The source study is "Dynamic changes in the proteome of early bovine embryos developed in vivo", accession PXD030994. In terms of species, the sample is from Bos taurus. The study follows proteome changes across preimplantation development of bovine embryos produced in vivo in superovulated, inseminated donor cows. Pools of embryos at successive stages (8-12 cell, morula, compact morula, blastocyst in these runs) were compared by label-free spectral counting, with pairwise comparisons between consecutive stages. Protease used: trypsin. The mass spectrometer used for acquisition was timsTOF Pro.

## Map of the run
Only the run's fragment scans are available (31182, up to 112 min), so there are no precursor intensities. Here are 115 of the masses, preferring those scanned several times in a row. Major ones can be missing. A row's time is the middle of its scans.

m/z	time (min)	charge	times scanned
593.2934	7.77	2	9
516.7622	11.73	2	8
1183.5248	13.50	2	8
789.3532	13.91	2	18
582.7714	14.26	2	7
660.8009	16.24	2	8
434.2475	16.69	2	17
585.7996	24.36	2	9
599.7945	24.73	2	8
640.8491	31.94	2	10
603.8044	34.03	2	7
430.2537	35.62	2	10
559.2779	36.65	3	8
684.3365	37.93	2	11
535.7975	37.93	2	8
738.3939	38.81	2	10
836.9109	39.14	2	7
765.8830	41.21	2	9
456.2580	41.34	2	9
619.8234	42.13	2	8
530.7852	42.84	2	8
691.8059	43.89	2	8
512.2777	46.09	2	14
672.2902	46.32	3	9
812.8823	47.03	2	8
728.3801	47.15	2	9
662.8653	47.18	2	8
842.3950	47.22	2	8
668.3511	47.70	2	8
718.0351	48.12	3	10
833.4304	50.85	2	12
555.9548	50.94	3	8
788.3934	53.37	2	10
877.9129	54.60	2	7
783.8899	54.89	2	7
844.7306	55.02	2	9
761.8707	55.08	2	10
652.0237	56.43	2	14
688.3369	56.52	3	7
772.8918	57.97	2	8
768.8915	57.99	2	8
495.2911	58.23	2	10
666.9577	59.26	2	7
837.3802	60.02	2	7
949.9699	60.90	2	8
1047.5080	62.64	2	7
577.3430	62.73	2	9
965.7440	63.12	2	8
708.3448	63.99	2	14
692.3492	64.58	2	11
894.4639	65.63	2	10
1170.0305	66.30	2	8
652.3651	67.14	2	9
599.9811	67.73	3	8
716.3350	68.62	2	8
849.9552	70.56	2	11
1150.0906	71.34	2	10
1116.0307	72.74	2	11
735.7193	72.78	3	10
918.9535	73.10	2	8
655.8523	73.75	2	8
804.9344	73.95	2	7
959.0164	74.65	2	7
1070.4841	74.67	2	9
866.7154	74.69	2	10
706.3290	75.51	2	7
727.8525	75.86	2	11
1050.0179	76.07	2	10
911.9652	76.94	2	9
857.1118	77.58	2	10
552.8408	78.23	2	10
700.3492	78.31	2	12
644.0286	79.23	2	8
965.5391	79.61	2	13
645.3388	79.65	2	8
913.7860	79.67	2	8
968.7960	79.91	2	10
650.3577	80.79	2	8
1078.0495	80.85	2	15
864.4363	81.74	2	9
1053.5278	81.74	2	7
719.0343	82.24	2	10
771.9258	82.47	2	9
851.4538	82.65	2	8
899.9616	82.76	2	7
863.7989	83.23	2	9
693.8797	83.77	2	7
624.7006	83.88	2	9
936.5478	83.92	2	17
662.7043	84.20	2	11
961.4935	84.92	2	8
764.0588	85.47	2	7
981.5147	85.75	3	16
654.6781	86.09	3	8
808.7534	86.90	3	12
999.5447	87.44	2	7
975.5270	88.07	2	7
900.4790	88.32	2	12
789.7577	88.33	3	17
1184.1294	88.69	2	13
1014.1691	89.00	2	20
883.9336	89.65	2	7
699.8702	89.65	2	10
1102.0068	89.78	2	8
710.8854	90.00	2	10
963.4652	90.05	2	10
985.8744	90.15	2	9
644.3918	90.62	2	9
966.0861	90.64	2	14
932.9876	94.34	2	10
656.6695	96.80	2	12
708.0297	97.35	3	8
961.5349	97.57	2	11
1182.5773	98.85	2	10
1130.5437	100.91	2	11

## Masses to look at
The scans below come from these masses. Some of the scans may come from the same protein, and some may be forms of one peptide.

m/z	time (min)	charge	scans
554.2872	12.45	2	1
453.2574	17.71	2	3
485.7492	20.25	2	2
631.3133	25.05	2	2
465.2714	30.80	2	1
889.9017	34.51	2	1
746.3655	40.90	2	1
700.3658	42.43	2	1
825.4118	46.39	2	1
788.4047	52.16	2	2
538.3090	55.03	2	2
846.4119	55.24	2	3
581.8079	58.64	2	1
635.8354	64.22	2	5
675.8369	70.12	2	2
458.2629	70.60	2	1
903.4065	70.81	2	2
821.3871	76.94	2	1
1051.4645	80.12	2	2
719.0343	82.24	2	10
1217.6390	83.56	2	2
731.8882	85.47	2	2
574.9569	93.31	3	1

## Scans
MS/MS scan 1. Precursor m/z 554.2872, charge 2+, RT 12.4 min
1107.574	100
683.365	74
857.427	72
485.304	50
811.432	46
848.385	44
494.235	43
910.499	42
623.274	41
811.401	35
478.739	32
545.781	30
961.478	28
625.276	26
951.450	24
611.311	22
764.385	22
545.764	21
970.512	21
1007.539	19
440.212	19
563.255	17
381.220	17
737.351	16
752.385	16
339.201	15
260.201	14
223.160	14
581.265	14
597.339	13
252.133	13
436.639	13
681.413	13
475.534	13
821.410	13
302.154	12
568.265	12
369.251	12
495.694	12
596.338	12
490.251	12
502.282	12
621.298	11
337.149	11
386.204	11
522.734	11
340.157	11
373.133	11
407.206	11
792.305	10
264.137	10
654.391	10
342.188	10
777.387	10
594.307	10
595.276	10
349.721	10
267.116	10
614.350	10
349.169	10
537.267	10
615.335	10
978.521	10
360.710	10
Peak annotations: a2 223.160 | y2 260.201 | internal-PQL 339.201 | internal-DQE 373.133 | y4 485.304 | b4 494.235 | p-NH3++ 545.781 | a5 595.276 | y5-H2O 596.338 | y5 614.350 | b5 623.274 | b7 848.385 | y7 857.427 | b8 961.478 | y8 970.512 | p 1107.574
Hits:
- HLDQEPQLK 99%
From: E3 ubiquitin-protein ligase TRIP12 (TRIP12, E1B7Q7)
Likely also present: TPVSITEHPK, 2+, precursor 554.80. Ions: y3 381.220 | y5 611.311 | y7 811.432 | y8 910.499

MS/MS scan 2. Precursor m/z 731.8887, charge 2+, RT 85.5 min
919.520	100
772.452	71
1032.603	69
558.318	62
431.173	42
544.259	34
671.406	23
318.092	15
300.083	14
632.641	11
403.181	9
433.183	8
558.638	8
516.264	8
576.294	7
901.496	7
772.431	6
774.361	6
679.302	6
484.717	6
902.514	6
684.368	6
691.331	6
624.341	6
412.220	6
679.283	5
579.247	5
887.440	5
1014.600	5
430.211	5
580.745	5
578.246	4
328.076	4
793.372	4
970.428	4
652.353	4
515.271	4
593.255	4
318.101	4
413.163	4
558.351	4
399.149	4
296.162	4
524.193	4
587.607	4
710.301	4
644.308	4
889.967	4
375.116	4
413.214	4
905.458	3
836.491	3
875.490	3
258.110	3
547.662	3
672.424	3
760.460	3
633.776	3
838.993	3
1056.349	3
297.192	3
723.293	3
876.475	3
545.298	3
Peak annotations: b3-H2O 300.083 | b3 318.092 | a4 403.181 | internal-PNLS 412.220 | b4-H2O 413.163 | b4 431.173 | a5 516.264 | b5 544.259 | y5 558.318 | y6 671.406 | b6 691.331 | y7 772.452 | b7-H2O 774.361 | b8-H2O 887.440 | b8 905.458 | y8 919.520 | y9-H2O 1014.600 | y9 1032.603
Hits:
- DSDILFTLPNLSK 99%
From: Glycosylated integral membrane protein 1 (GINM1, Q2TBK6)

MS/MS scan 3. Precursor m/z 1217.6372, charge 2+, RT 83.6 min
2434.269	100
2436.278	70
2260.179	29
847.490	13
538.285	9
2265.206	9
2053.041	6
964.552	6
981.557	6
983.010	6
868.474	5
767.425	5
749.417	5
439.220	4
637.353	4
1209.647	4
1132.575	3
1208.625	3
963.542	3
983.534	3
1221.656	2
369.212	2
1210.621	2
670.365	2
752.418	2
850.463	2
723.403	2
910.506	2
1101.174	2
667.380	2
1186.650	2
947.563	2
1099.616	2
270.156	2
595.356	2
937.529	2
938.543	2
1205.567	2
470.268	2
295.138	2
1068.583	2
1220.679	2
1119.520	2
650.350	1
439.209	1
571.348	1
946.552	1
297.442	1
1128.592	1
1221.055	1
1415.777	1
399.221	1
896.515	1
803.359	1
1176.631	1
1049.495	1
Peak annotations: internal-TPLS 399.221 | y3 439.220 | y4 538.285 | y5 637.353 | b7-H2O 650.350 | b8-H2O 749.417 | b8 767.425 | y7 847.490 | b9-H2O 850.463 | b9 868.474 | y8 946.552 | b10-H2O 963.542 | b10 981.557 | y18++ 983.010 | b11 1068.583 | p-H2O++ 1208.625 | p 2434.269
Hits:
- ATPLSPTVTLSM(+15.99)SADVPLVVEYK 90%
From: Proliferating cell nuclear antigen (PCNA, Q3ZBW4)

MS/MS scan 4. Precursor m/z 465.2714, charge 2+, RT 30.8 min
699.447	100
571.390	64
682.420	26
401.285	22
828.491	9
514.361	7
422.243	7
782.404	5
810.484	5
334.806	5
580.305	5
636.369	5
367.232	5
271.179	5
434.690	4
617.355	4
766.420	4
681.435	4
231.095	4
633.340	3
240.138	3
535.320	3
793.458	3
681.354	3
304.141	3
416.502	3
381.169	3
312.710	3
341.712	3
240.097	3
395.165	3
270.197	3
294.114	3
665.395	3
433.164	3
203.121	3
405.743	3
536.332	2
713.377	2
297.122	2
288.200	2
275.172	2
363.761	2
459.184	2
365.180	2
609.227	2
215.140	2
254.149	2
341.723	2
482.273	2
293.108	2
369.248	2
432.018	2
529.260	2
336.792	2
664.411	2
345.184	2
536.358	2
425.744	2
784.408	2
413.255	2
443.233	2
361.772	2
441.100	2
Peak annotations: b2 231.095 | y2-NH3 271.179 | y2 288.200 | y6-NH3++ 341.712 | y3 401.285 | y7-H2O++ 405.743 | y4 514.361 | b5 529.260 | y5 571.390 | y6-NH3 682.420 | y6 699.447 | y7-H2O 810.484 | y7 828.491
Hits:
- TEQGLLLR 99%
From: Semaphorin 3A (SEMA3A, A0A3Q1MQE8)

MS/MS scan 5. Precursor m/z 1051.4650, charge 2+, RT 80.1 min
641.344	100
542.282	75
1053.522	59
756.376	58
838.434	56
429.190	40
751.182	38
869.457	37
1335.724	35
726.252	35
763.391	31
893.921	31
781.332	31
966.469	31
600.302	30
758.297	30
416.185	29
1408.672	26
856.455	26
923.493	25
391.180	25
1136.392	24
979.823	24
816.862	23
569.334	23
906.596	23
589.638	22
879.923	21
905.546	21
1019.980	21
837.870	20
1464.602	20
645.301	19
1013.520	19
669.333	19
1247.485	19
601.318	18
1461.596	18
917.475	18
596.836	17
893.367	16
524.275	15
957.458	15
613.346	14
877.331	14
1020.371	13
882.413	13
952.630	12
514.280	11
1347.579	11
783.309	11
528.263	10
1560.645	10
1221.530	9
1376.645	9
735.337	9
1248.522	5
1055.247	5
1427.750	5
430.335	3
Peak annotations: y3 391.180 | b4 429.190 | a5 514.280 | b5-H2O 524.275 | b5 542.282 | b6 641.344 | b7 756.376 | y6 758.297 | y15++ 893.921 | y8 1020.371 | y10 1247.485 | y12 1461.596 | y13 1560.645
Hits:
- AEDLIVDVINM(+15.99)DYGM(+15.99)EDK 99%
From: Deoxynucleoside triphosphate triphosphohydrolase SAMHD1 (SAMHD1, Q0VCA5)

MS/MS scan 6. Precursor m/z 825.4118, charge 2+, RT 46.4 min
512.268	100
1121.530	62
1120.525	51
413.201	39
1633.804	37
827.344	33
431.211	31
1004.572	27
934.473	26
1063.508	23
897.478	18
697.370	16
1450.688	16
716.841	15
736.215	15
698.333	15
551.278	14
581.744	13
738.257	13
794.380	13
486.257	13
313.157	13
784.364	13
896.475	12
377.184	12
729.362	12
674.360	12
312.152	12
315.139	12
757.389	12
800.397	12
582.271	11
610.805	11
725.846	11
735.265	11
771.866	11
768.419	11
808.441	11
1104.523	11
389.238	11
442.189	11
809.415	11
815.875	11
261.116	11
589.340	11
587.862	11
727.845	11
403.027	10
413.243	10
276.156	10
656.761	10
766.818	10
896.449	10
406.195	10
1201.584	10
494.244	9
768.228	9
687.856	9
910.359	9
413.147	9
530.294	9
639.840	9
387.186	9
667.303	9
Peak annotations: y2 276.156 | b3-H2O 312.152 | internal-ETVG 387.186 | y3 389.238 | b4-H2O 413.201 | b4 431.211 | b5-H2O 512.268 | b7-H2O 698.333 | y13-NH3++ 716.841 | y8 934.473 | y9 1063.508 | y10 1120.525 | y10 M+1 1121.530 | y11-H2O 1201.584
Hits:
- VTETVGEESESILEK 90%
From: Nucleolar GTP-binding protein 2 (GNL2, F1MDN8)

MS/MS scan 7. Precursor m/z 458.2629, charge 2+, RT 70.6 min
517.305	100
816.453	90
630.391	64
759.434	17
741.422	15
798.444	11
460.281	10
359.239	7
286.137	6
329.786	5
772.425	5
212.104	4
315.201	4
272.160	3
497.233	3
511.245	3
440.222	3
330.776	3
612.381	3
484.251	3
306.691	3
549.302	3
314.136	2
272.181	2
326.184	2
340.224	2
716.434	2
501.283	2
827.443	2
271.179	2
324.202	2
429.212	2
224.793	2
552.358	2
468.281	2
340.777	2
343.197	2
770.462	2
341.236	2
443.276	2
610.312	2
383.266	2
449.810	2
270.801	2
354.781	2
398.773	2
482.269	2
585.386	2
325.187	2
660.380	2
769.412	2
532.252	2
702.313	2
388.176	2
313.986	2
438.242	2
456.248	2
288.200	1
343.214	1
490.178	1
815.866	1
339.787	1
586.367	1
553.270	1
Peak annotations: y2-NH3 271.179 | internal-LGT 272.160 | b3 286.137 | y2 288.200 | y6-H2O++ 306.691 | internal-LGTA 343.197 | y3 359.239 | b5-H2O 438.242 | b5 456.248 | y4 460.281 | y5 517.305 | b7-H2O 610.312 | y6-H2O 612.381 | y6 630.391 | b8 741.422 | y7 759.434 | y8-H2O 798.444 | y8 816.453
Hits:
- VGELGTAIR 99%
From: Tissue alpha-L-fucosidase (FUCA1, Q2KIM0)

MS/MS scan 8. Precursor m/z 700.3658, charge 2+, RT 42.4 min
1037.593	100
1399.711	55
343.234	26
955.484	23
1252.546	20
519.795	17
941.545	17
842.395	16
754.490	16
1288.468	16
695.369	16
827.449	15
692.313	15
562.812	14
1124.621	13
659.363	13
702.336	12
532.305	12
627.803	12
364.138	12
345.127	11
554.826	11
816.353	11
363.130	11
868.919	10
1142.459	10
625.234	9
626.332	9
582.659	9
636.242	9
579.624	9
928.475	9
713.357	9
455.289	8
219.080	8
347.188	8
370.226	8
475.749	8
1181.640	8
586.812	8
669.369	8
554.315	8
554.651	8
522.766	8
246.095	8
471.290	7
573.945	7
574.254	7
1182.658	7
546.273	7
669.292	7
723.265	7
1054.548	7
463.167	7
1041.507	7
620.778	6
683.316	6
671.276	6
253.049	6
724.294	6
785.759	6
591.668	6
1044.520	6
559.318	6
Peak annotations: b2 219.080 | y3 343.234 | b4-H2O 345.127 | b4 363.130 | y4 471.290 | y11-NH3++ 554.315 | y11++ 562.812 | y7 754.490 | b9 816.353 | y10 1037.593 | y11 1124.621 | y12 1181.640 | p 1399.711
Hits:
- M(+15.99)AGSPGEGLLQPVK 99%
From: Nucleolar protein 6 (NOL6, A5PJU0)

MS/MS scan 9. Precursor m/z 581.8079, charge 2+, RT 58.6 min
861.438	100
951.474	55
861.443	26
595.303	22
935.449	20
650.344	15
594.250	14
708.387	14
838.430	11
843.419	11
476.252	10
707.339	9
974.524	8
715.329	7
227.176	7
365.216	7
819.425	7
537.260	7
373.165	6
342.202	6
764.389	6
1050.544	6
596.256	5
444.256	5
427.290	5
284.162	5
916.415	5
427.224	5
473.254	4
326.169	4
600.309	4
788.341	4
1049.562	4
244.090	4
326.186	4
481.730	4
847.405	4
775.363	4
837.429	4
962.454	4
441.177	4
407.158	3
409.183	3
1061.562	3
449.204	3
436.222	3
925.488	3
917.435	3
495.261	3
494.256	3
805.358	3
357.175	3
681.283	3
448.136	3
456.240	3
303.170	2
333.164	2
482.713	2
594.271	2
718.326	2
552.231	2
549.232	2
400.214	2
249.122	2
Peak annotations: b3-H2O 284.162 | y3-NH3 373.165 | b5-H2O 495.261 | y4 537.260 | y5 650.344 | y6 764.389 | y7-H2O 843.419 | y7 861.443 | y8 974.524 | y9 1061.562
Hits:
- TSLPNLFQDK 99%
From: Ubiquitin carboxyl-terminal hydrolase 48 (USP48, A0AAA9TUA9)
Likely also present: ILDILGETC(+57.02)K, 2+, precursor 581.31. Ions: b2 227.176 | b3 342.202 | y5 594.250 | y6 707.339 | y8 935.449

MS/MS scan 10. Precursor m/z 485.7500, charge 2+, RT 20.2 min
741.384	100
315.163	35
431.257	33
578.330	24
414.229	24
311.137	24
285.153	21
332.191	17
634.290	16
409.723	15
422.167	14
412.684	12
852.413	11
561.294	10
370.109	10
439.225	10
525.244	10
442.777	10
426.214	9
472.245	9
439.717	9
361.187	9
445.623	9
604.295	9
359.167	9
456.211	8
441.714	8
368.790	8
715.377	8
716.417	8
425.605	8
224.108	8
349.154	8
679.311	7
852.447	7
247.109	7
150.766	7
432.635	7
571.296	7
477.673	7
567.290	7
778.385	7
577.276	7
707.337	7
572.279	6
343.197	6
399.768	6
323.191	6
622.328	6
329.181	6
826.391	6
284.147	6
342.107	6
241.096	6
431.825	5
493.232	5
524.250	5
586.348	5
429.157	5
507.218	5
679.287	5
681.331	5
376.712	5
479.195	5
Peak annotations: internal-VNA 285.153 | y3-NH3 315.163 | y3 332.191 | internal-FVN 361.187 | y4-NH3 414.229 | y4 431.257 | internal-YFVN 524.250 | y5-NH3 561.294 | y5 578.330 | y6 741.384 | y7-NH3 852.413
Hits:
- TQYFVNAK 98%
From: Tissue alpha-L-fucosidase (FUCA1, Q2KIM0)

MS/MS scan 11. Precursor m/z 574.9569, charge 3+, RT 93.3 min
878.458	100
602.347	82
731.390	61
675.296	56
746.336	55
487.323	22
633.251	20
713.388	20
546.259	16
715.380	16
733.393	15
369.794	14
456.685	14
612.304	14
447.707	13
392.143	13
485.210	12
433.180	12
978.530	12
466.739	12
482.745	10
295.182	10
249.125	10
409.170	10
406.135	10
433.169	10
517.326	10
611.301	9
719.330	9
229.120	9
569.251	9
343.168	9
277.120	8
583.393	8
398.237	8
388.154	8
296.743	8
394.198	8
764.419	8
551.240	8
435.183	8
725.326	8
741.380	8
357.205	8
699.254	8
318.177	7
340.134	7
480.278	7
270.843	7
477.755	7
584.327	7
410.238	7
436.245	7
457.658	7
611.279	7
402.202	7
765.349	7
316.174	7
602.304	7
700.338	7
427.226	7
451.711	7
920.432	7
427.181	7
Peak annotations: internal-FED 392.143 | b4 433.180 | y4 487.323 | b5 546.259 | y5 602.347 | b6-CH4SO 611.301 | b6 675.296 | y6-H2O 713.388 | y6 731.390 | b7 746.336 | y7 878.458
Hits:
- ADM(+15.99)VIEAVFEDLNLK 99%
From: enoyl-CoA hydratase (HADHA, A0A3Q1NDR1)

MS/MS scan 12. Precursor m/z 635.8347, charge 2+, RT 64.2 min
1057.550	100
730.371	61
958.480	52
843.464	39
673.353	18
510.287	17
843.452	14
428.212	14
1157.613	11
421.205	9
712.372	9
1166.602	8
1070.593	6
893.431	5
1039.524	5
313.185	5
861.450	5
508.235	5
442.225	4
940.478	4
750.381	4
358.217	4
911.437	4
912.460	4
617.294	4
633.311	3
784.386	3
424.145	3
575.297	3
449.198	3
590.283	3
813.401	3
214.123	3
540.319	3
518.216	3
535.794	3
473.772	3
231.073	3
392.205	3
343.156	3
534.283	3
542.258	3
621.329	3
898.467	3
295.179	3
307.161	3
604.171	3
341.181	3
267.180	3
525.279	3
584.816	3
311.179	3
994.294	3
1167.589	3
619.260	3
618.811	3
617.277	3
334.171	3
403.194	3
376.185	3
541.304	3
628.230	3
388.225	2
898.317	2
Peak annotations: b2 214.123 | b3-H2O 295.179 | b3 313.185 | internal-LGYS 421.205 | b4 428.212 | internal-DLGY 449.198 | y4 510.287 | b5 541.304 | y5 673.353 | y6-H2O 712.372 | y6 730.371 | y7 843.464 | y8-H2O 940.478 | y8 958.480 | y9-H2O 1039.524 | y9 1057.550
Hits:
- NVVDLGYSLYK 99%
From: Lymphocyte antigen 6 complex, locus E (LY6E, Q1RMM2)

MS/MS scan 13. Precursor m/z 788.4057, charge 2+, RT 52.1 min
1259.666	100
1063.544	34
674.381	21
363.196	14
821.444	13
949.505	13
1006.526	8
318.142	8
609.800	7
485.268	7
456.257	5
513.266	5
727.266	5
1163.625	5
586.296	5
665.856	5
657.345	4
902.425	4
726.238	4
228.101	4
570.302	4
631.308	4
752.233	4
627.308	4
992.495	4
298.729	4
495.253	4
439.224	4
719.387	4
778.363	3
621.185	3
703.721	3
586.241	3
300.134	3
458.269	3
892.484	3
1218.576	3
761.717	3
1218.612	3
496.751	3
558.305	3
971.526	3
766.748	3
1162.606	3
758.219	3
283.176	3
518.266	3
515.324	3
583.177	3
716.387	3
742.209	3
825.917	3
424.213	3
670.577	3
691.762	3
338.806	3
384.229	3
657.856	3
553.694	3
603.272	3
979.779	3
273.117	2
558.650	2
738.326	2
Peak annotations: b3-H2O 228.101 | y3 363.196 | y4-H2O 458.269 | a6 485.268 | b6-H2O 495.253 | b6 513.266 | b8 627.308 | y6-NH3 657.345 | y14++ 665.856 | y6 674.381 | y15++ 716.387 | y7 821.444 | y8 892.484 | b11 902.425 | y9 949.505 | y10 1006.526 | y11 1063.544 | y12 1162.606 | y13 1259.666
Hits:
- GSTAPVGGGAFPTISTR 99%
From: Protein disulfide-isomerase A6 (PDIA6, A6QNL5)

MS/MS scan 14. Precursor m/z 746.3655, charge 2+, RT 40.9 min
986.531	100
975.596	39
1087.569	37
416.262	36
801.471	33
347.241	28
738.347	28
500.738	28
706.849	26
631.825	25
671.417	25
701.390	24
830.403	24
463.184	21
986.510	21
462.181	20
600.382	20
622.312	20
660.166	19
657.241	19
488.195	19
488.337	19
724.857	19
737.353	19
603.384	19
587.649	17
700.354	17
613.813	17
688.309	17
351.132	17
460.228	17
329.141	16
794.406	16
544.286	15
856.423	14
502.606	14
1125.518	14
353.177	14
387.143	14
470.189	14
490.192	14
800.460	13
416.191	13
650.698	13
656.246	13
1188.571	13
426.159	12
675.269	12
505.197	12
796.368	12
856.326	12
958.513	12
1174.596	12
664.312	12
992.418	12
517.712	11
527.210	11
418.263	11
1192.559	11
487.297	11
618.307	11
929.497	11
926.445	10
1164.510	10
Peak annotations: y4 416.262 | y5 487.297 | b5-H2O 488.195 | y11++ 544.286 | y6 600.382 | y13-H2O++ 622.312 | y7 671.417 | p-H2O++ 737.353 | y8 800.460 | y9 929.497 | y10 986.531 | y11 1087.569 | y12 1174.596
Hits:
- ETSSTGEEALAAAVR 99%
From: Nucleolar protein 6 (NOL6, A5PJU0)

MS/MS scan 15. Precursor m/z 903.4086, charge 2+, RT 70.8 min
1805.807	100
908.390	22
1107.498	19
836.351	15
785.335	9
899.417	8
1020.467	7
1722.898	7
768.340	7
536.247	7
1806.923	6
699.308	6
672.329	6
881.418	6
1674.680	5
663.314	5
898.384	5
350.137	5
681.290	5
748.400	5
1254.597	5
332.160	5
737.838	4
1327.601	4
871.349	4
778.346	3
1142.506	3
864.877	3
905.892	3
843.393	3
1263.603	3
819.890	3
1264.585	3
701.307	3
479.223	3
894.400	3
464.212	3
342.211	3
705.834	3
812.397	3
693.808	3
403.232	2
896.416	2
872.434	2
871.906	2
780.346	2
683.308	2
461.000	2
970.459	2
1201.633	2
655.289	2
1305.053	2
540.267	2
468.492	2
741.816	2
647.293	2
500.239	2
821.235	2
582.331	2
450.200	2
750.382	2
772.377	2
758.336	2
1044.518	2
Peak annotations: b3 332.160 | y3 403.232 | b4 479.223 | y4-H2O 500.239 | b5 536.247 | y12-H2O++ 655.289 | b6-H2O 681.290 | b6 699.308 | y13-CH4SO++ 705.834 | y13++ 737.838 | b7-H2O 768.340 | y7 836.351 | y8-CH4SO 843.393 | b8-H2O 881.418 | p-H2O++ 894.400 | b8 899.417 | b9 970.459 | y9 1020.467 | y10 1107.498 | y12 1327.601 | p 1805.807
Hits:
- SPFFGYSIAGNM(+15.99)DLDR 99%
From: Integrin alpha-6 (ITGA6, E1BFQ6)

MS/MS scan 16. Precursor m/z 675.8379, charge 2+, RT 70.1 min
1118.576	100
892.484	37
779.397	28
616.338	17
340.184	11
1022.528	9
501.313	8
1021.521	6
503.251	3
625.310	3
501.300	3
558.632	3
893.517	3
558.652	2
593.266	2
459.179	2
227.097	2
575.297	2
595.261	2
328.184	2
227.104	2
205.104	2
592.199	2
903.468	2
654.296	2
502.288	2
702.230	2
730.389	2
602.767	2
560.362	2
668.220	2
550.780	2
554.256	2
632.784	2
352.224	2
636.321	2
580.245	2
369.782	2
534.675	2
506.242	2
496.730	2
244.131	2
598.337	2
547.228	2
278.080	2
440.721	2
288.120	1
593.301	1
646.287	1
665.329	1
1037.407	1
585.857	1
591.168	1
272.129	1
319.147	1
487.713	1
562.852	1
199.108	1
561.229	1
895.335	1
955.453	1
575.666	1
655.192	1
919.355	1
Peak annotations: y2-NH3 272.129 | internal-DLV 328.184 | internal-PEL 340.184 | y4 501.313 | y9-H2O++ 550.780 | b5-H2O 554.256 | y5 616.338 | y10++ 625.310 | y6 779.397 | y7 892.484 | y8 1021.521 | y9 1118.576
Hits:
- TMPELYDLVNR 99%
From: Tissue alpha-L-fucosidase (FUCA1, Q2KIM0)

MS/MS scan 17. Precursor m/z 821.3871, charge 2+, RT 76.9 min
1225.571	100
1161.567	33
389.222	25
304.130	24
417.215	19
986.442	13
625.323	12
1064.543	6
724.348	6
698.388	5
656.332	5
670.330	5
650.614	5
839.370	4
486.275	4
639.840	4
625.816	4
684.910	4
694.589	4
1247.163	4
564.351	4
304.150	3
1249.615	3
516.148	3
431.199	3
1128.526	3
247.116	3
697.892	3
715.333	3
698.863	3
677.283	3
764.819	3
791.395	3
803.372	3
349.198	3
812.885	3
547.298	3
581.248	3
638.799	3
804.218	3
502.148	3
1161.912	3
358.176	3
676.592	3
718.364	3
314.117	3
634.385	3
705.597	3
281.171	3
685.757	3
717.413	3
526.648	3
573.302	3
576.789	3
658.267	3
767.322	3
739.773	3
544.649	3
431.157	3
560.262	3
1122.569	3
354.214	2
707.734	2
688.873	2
Peak annotations: b3 304.130 | a4 389.222 | b4 417.215 | b7 656.332 | y6 724.348 | p-NH3++ 812.885 | y7 839.370 | y8 986.442 | y10 1128.526 | y11-CH4SO 1161.567 | y11 1225.571
Hits:
- M(+15.99)VGIPAAFDMM(+15.99)LTGR 50%
- M(+15.99)VGIPAAFDM(+15.99)MLTGR 40%
The doubt is over which residue is modified.
From: enoyl-CoA hydratase (HADHA, A0A3Q1NDR1)

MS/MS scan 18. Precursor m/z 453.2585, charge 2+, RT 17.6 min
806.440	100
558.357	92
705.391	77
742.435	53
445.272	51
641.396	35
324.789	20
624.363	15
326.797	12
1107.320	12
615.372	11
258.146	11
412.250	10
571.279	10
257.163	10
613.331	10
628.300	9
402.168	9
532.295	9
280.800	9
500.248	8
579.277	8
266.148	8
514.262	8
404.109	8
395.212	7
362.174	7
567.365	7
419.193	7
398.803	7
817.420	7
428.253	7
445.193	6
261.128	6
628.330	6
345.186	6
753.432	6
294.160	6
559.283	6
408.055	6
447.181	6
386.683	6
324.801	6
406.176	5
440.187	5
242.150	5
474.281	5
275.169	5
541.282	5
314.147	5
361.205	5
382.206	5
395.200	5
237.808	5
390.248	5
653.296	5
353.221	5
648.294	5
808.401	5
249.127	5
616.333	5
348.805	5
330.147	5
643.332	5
Peak annotations: internal-IQ 242.150 | y2-NH3 258.146 | y2 275.169 | b3-H2O 330.147 | internal-TM(+15.99)L 362.174 | y7-NH3++ 395.212 | internal-LGIQ 412.250 | internal-TM(+15.99)LG 419.193 | y4 445.272 | b5-H2O 500.248 | y5 558.357 | b6-H2O 613.331 | y6-CH4SO 641.396 | y6 705.391 | y7-CH4SO 742.435 | y7 806.440
Hits:
- VTM(+15.99)LGIQK 99%
From: Tissue alpha-L-fucosidase (FUCA1, Q2KIM0)

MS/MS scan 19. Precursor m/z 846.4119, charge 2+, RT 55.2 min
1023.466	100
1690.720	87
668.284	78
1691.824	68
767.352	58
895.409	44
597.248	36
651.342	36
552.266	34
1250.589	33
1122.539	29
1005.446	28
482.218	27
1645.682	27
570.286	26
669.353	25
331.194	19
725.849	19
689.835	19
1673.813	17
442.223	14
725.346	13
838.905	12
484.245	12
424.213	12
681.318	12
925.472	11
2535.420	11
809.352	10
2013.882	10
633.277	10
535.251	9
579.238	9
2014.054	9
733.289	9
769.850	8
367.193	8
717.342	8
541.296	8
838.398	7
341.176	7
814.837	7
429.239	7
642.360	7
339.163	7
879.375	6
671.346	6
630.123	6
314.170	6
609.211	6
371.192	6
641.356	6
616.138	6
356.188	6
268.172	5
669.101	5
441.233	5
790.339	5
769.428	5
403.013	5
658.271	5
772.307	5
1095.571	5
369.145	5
Peak annotations: b3 314.170 | internal-QQV 356.188 | y3 367.193 | b4-H2O 424.213 | b4 442.223 | y4 482.218 | internal-QQVQ 484.245 | b5-H2O 552.266 | b5 570.286 | y5-H2O 579.238 | y5 597.248 | a6 641.356 | b6-H2O 651.342 | y6 668.284 | b6 669.353 | y12-NH3++ 681.318 | y12++ 689.835 | y13++ 725.346 | y13++ M+1 725.849 | y7 767.352 | y8 895.409 | b8 925.472 | y9-H2O 1005.446 | y9 1023.466 | b10 1095.571 | y10 1122.539 | y11 1250.589
Hits:
- ELAQQVQQVADDYGK 99%
From: RNA helicase (DDX17, A0A3Q1LQN7)

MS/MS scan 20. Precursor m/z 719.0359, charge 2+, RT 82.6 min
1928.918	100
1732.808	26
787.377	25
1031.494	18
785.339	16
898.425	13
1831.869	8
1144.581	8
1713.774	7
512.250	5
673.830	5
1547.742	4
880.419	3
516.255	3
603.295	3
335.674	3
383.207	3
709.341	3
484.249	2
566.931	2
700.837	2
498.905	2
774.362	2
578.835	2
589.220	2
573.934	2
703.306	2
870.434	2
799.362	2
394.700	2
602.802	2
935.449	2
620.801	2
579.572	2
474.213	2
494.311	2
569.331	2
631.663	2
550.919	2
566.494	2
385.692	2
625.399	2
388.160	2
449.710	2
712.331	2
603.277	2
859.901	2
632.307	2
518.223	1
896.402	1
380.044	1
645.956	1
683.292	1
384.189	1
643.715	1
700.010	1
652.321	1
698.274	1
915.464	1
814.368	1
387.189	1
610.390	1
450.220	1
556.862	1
Peak annotations: none
Hits: no reliable match

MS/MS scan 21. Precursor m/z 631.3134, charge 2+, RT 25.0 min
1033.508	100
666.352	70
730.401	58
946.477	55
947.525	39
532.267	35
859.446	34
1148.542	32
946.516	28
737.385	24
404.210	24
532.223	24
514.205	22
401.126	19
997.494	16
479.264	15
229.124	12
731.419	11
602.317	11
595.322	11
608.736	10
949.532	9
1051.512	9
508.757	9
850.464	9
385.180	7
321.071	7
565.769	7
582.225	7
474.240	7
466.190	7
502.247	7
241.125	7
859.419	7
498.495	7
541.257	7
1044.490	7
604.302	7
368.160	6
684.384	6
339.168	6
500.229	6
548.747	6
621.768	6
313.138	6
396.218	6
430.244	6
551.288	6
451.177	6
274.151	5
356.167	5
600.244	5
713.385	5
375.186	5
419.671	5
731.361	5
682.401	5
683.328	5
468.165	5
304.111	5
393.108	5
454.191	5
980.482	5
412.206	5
Peak annotations: internal-SSE 304.111 | y4 404.210 | b5-H2O 514.205 | b5 532.223 | y5 532.267 | y11-H2O++ 565.769 | y7-NH3 713.385 | y7 730.401 | y8 859.446 | y9 946.477 | y10 1033.508 | y11 1148.542
Hits:
- IDSSEVVQAGEK 99%
From: E3 ubiquitin-protein ligase UHRF1 (UHRF1, A7E320)

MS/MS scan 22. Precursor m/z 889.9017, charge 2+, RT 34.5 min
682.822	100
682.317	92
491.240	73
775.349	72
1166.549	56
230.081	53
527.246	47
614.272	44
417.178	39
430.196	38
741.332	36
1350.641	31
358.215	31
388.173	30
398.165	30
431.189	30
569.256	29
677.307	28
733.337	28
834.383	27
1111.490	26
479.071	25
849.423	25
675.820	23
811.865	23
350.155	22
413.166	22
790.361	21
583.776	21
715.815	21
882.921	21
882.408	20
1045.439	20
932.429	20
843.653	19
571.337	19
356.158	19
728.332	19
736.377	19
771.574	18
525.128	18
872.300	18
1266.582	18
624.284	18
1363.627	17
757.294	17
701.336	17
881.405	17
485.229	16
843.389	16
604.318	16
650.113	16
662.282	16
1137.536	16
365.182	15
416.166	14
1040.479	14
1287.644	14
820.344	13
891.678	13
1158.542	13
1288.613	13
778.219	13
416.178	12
Peak annotations: b5-H2O 398.165 | internal-GEPE 413.166 | b5 416.178 | y5 491.240 | y6 604.318 | y13++ 682.317 | y13++ M+1 682.822 | b8 741.332 | y15++ 775.349 | y11 1137.536 | y12 1266.582 | y13 1363.627
Hits:
- GTAGEPEVM(+15.99)ESALEGTGK 90%
From: Nucleolar protein 6 (NOL6, A5PJU0)

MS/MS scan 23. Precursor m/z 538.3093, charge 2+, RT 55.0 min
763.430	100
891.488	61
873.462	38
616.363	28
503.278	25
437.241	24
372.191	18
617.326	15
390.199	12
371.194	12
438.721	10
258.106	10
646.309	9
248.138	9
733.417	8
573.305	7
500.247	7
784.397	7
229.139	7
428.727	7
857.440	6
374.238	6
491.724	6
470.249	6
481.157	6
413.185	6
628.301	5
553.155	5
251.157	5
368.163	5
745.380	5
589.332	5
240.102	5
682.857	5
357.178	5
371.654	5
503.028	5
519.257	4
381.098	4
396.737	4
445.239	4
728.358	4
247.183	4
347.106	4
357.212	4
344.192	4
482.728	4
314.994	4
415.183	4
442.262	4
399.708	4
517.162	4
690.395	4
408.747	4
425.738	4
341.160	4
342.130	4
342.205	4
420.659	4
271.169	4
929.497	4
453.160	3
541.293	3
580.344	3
Peak annotations: internal-EQ 258.106 | y3-NH3 357.212 | internal-FLE-H2O 372.191 | y3 374.238 | internal-FLE 390.199 | y7-H2O++ 437.241 | y4 503.278 | y5 616.363 | y6 763.430 | y7 891.488 | b8 929.497
Hits:
- ALQFLEQVK 99%
From: T-complex protein 1 subunit zeta (CCT6A, Q3MHL7)

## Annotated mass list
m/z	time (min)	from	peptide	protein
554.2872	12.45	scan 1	HLDQEPQLK	TRIP12
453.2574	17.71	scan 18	VTM(+15.99)LGIQK	FUCA1
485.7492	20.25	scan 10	TQYFVNAK	FUCA1
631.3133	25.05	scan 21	IDSSEVVQAGEK	UHRF1
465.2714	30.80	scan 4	TEQGLLLR	SEMA3A
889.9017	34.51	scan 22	GTAGEPEVM(+15.99)ESALEGTGK	NOL6
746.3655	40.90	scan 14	ETSSTGEEALAAAVR	NOL6
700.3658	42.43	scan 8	M(+15.99)AGSPGEGLLQPVK	NOL6
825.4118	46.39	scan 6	VTETVGEESESILEK	GNL2
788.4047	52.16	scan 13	GSTAPVGGGAFPTISTR	PDIA6
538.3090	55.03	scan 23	ALQFLEQVK	CCT6A
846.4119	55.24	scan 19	ELAQQVQQVADDYGK	DDX17
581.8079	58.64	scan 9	TSLPNLFQDK	USP48
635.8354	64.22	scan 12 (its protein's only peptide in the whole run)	NVVDLGYSLYK	LY6E (rests on one peptide)
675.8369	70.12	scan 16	TMPELYDLVNR	FUCA1
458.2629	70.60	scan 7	VGELGTAIR	FUCA1
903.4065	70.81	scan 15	SPFFGYSIAGNM(+15.99)DLDR	ITGA6
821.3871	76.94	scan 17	M(+15.99)VGIPAAFDMM(+15.99)LTGR (site uncertain)	HADHA
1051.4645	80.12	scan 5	AEDLIVDVINM(+15.99)DYGM(+15.99)EDK	SAMHD1
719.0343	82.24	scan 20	not assigned	-
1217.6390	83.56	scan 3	ATPLSPTVTLSM(+15.99)SADVPLVVEYK	PCNA
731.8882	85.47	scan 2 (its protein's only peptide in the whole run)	DSDILFTLPNLSK	GINM1 (rests on one peptide)
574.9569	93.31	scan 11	ADM(+15.99)VIEAVFEDLNLK	HADHA

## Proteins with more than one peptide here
- Scans 7, 10, 16 and 18: 4 peptides of Tissue alpha-L-fucosidase (FUCA1, Q2KIM0). These scans cover residues 168-176, 206-224 and 422-429 of its 468 residues.
- Scans 8, 14 and 22: 3 peptides of Nucleolar protein 6 (NOL6, A5PJU0). These scans cover residues 12-29, 41-54 and 650-664 of its 1146 residues.
- Scans 11 and 17: 2 peptides of enoyl-CoA hydratase (HADHA, A0A3Q1NDR1). These scans cover residues 199-213 and 448-462 of its 770 residues.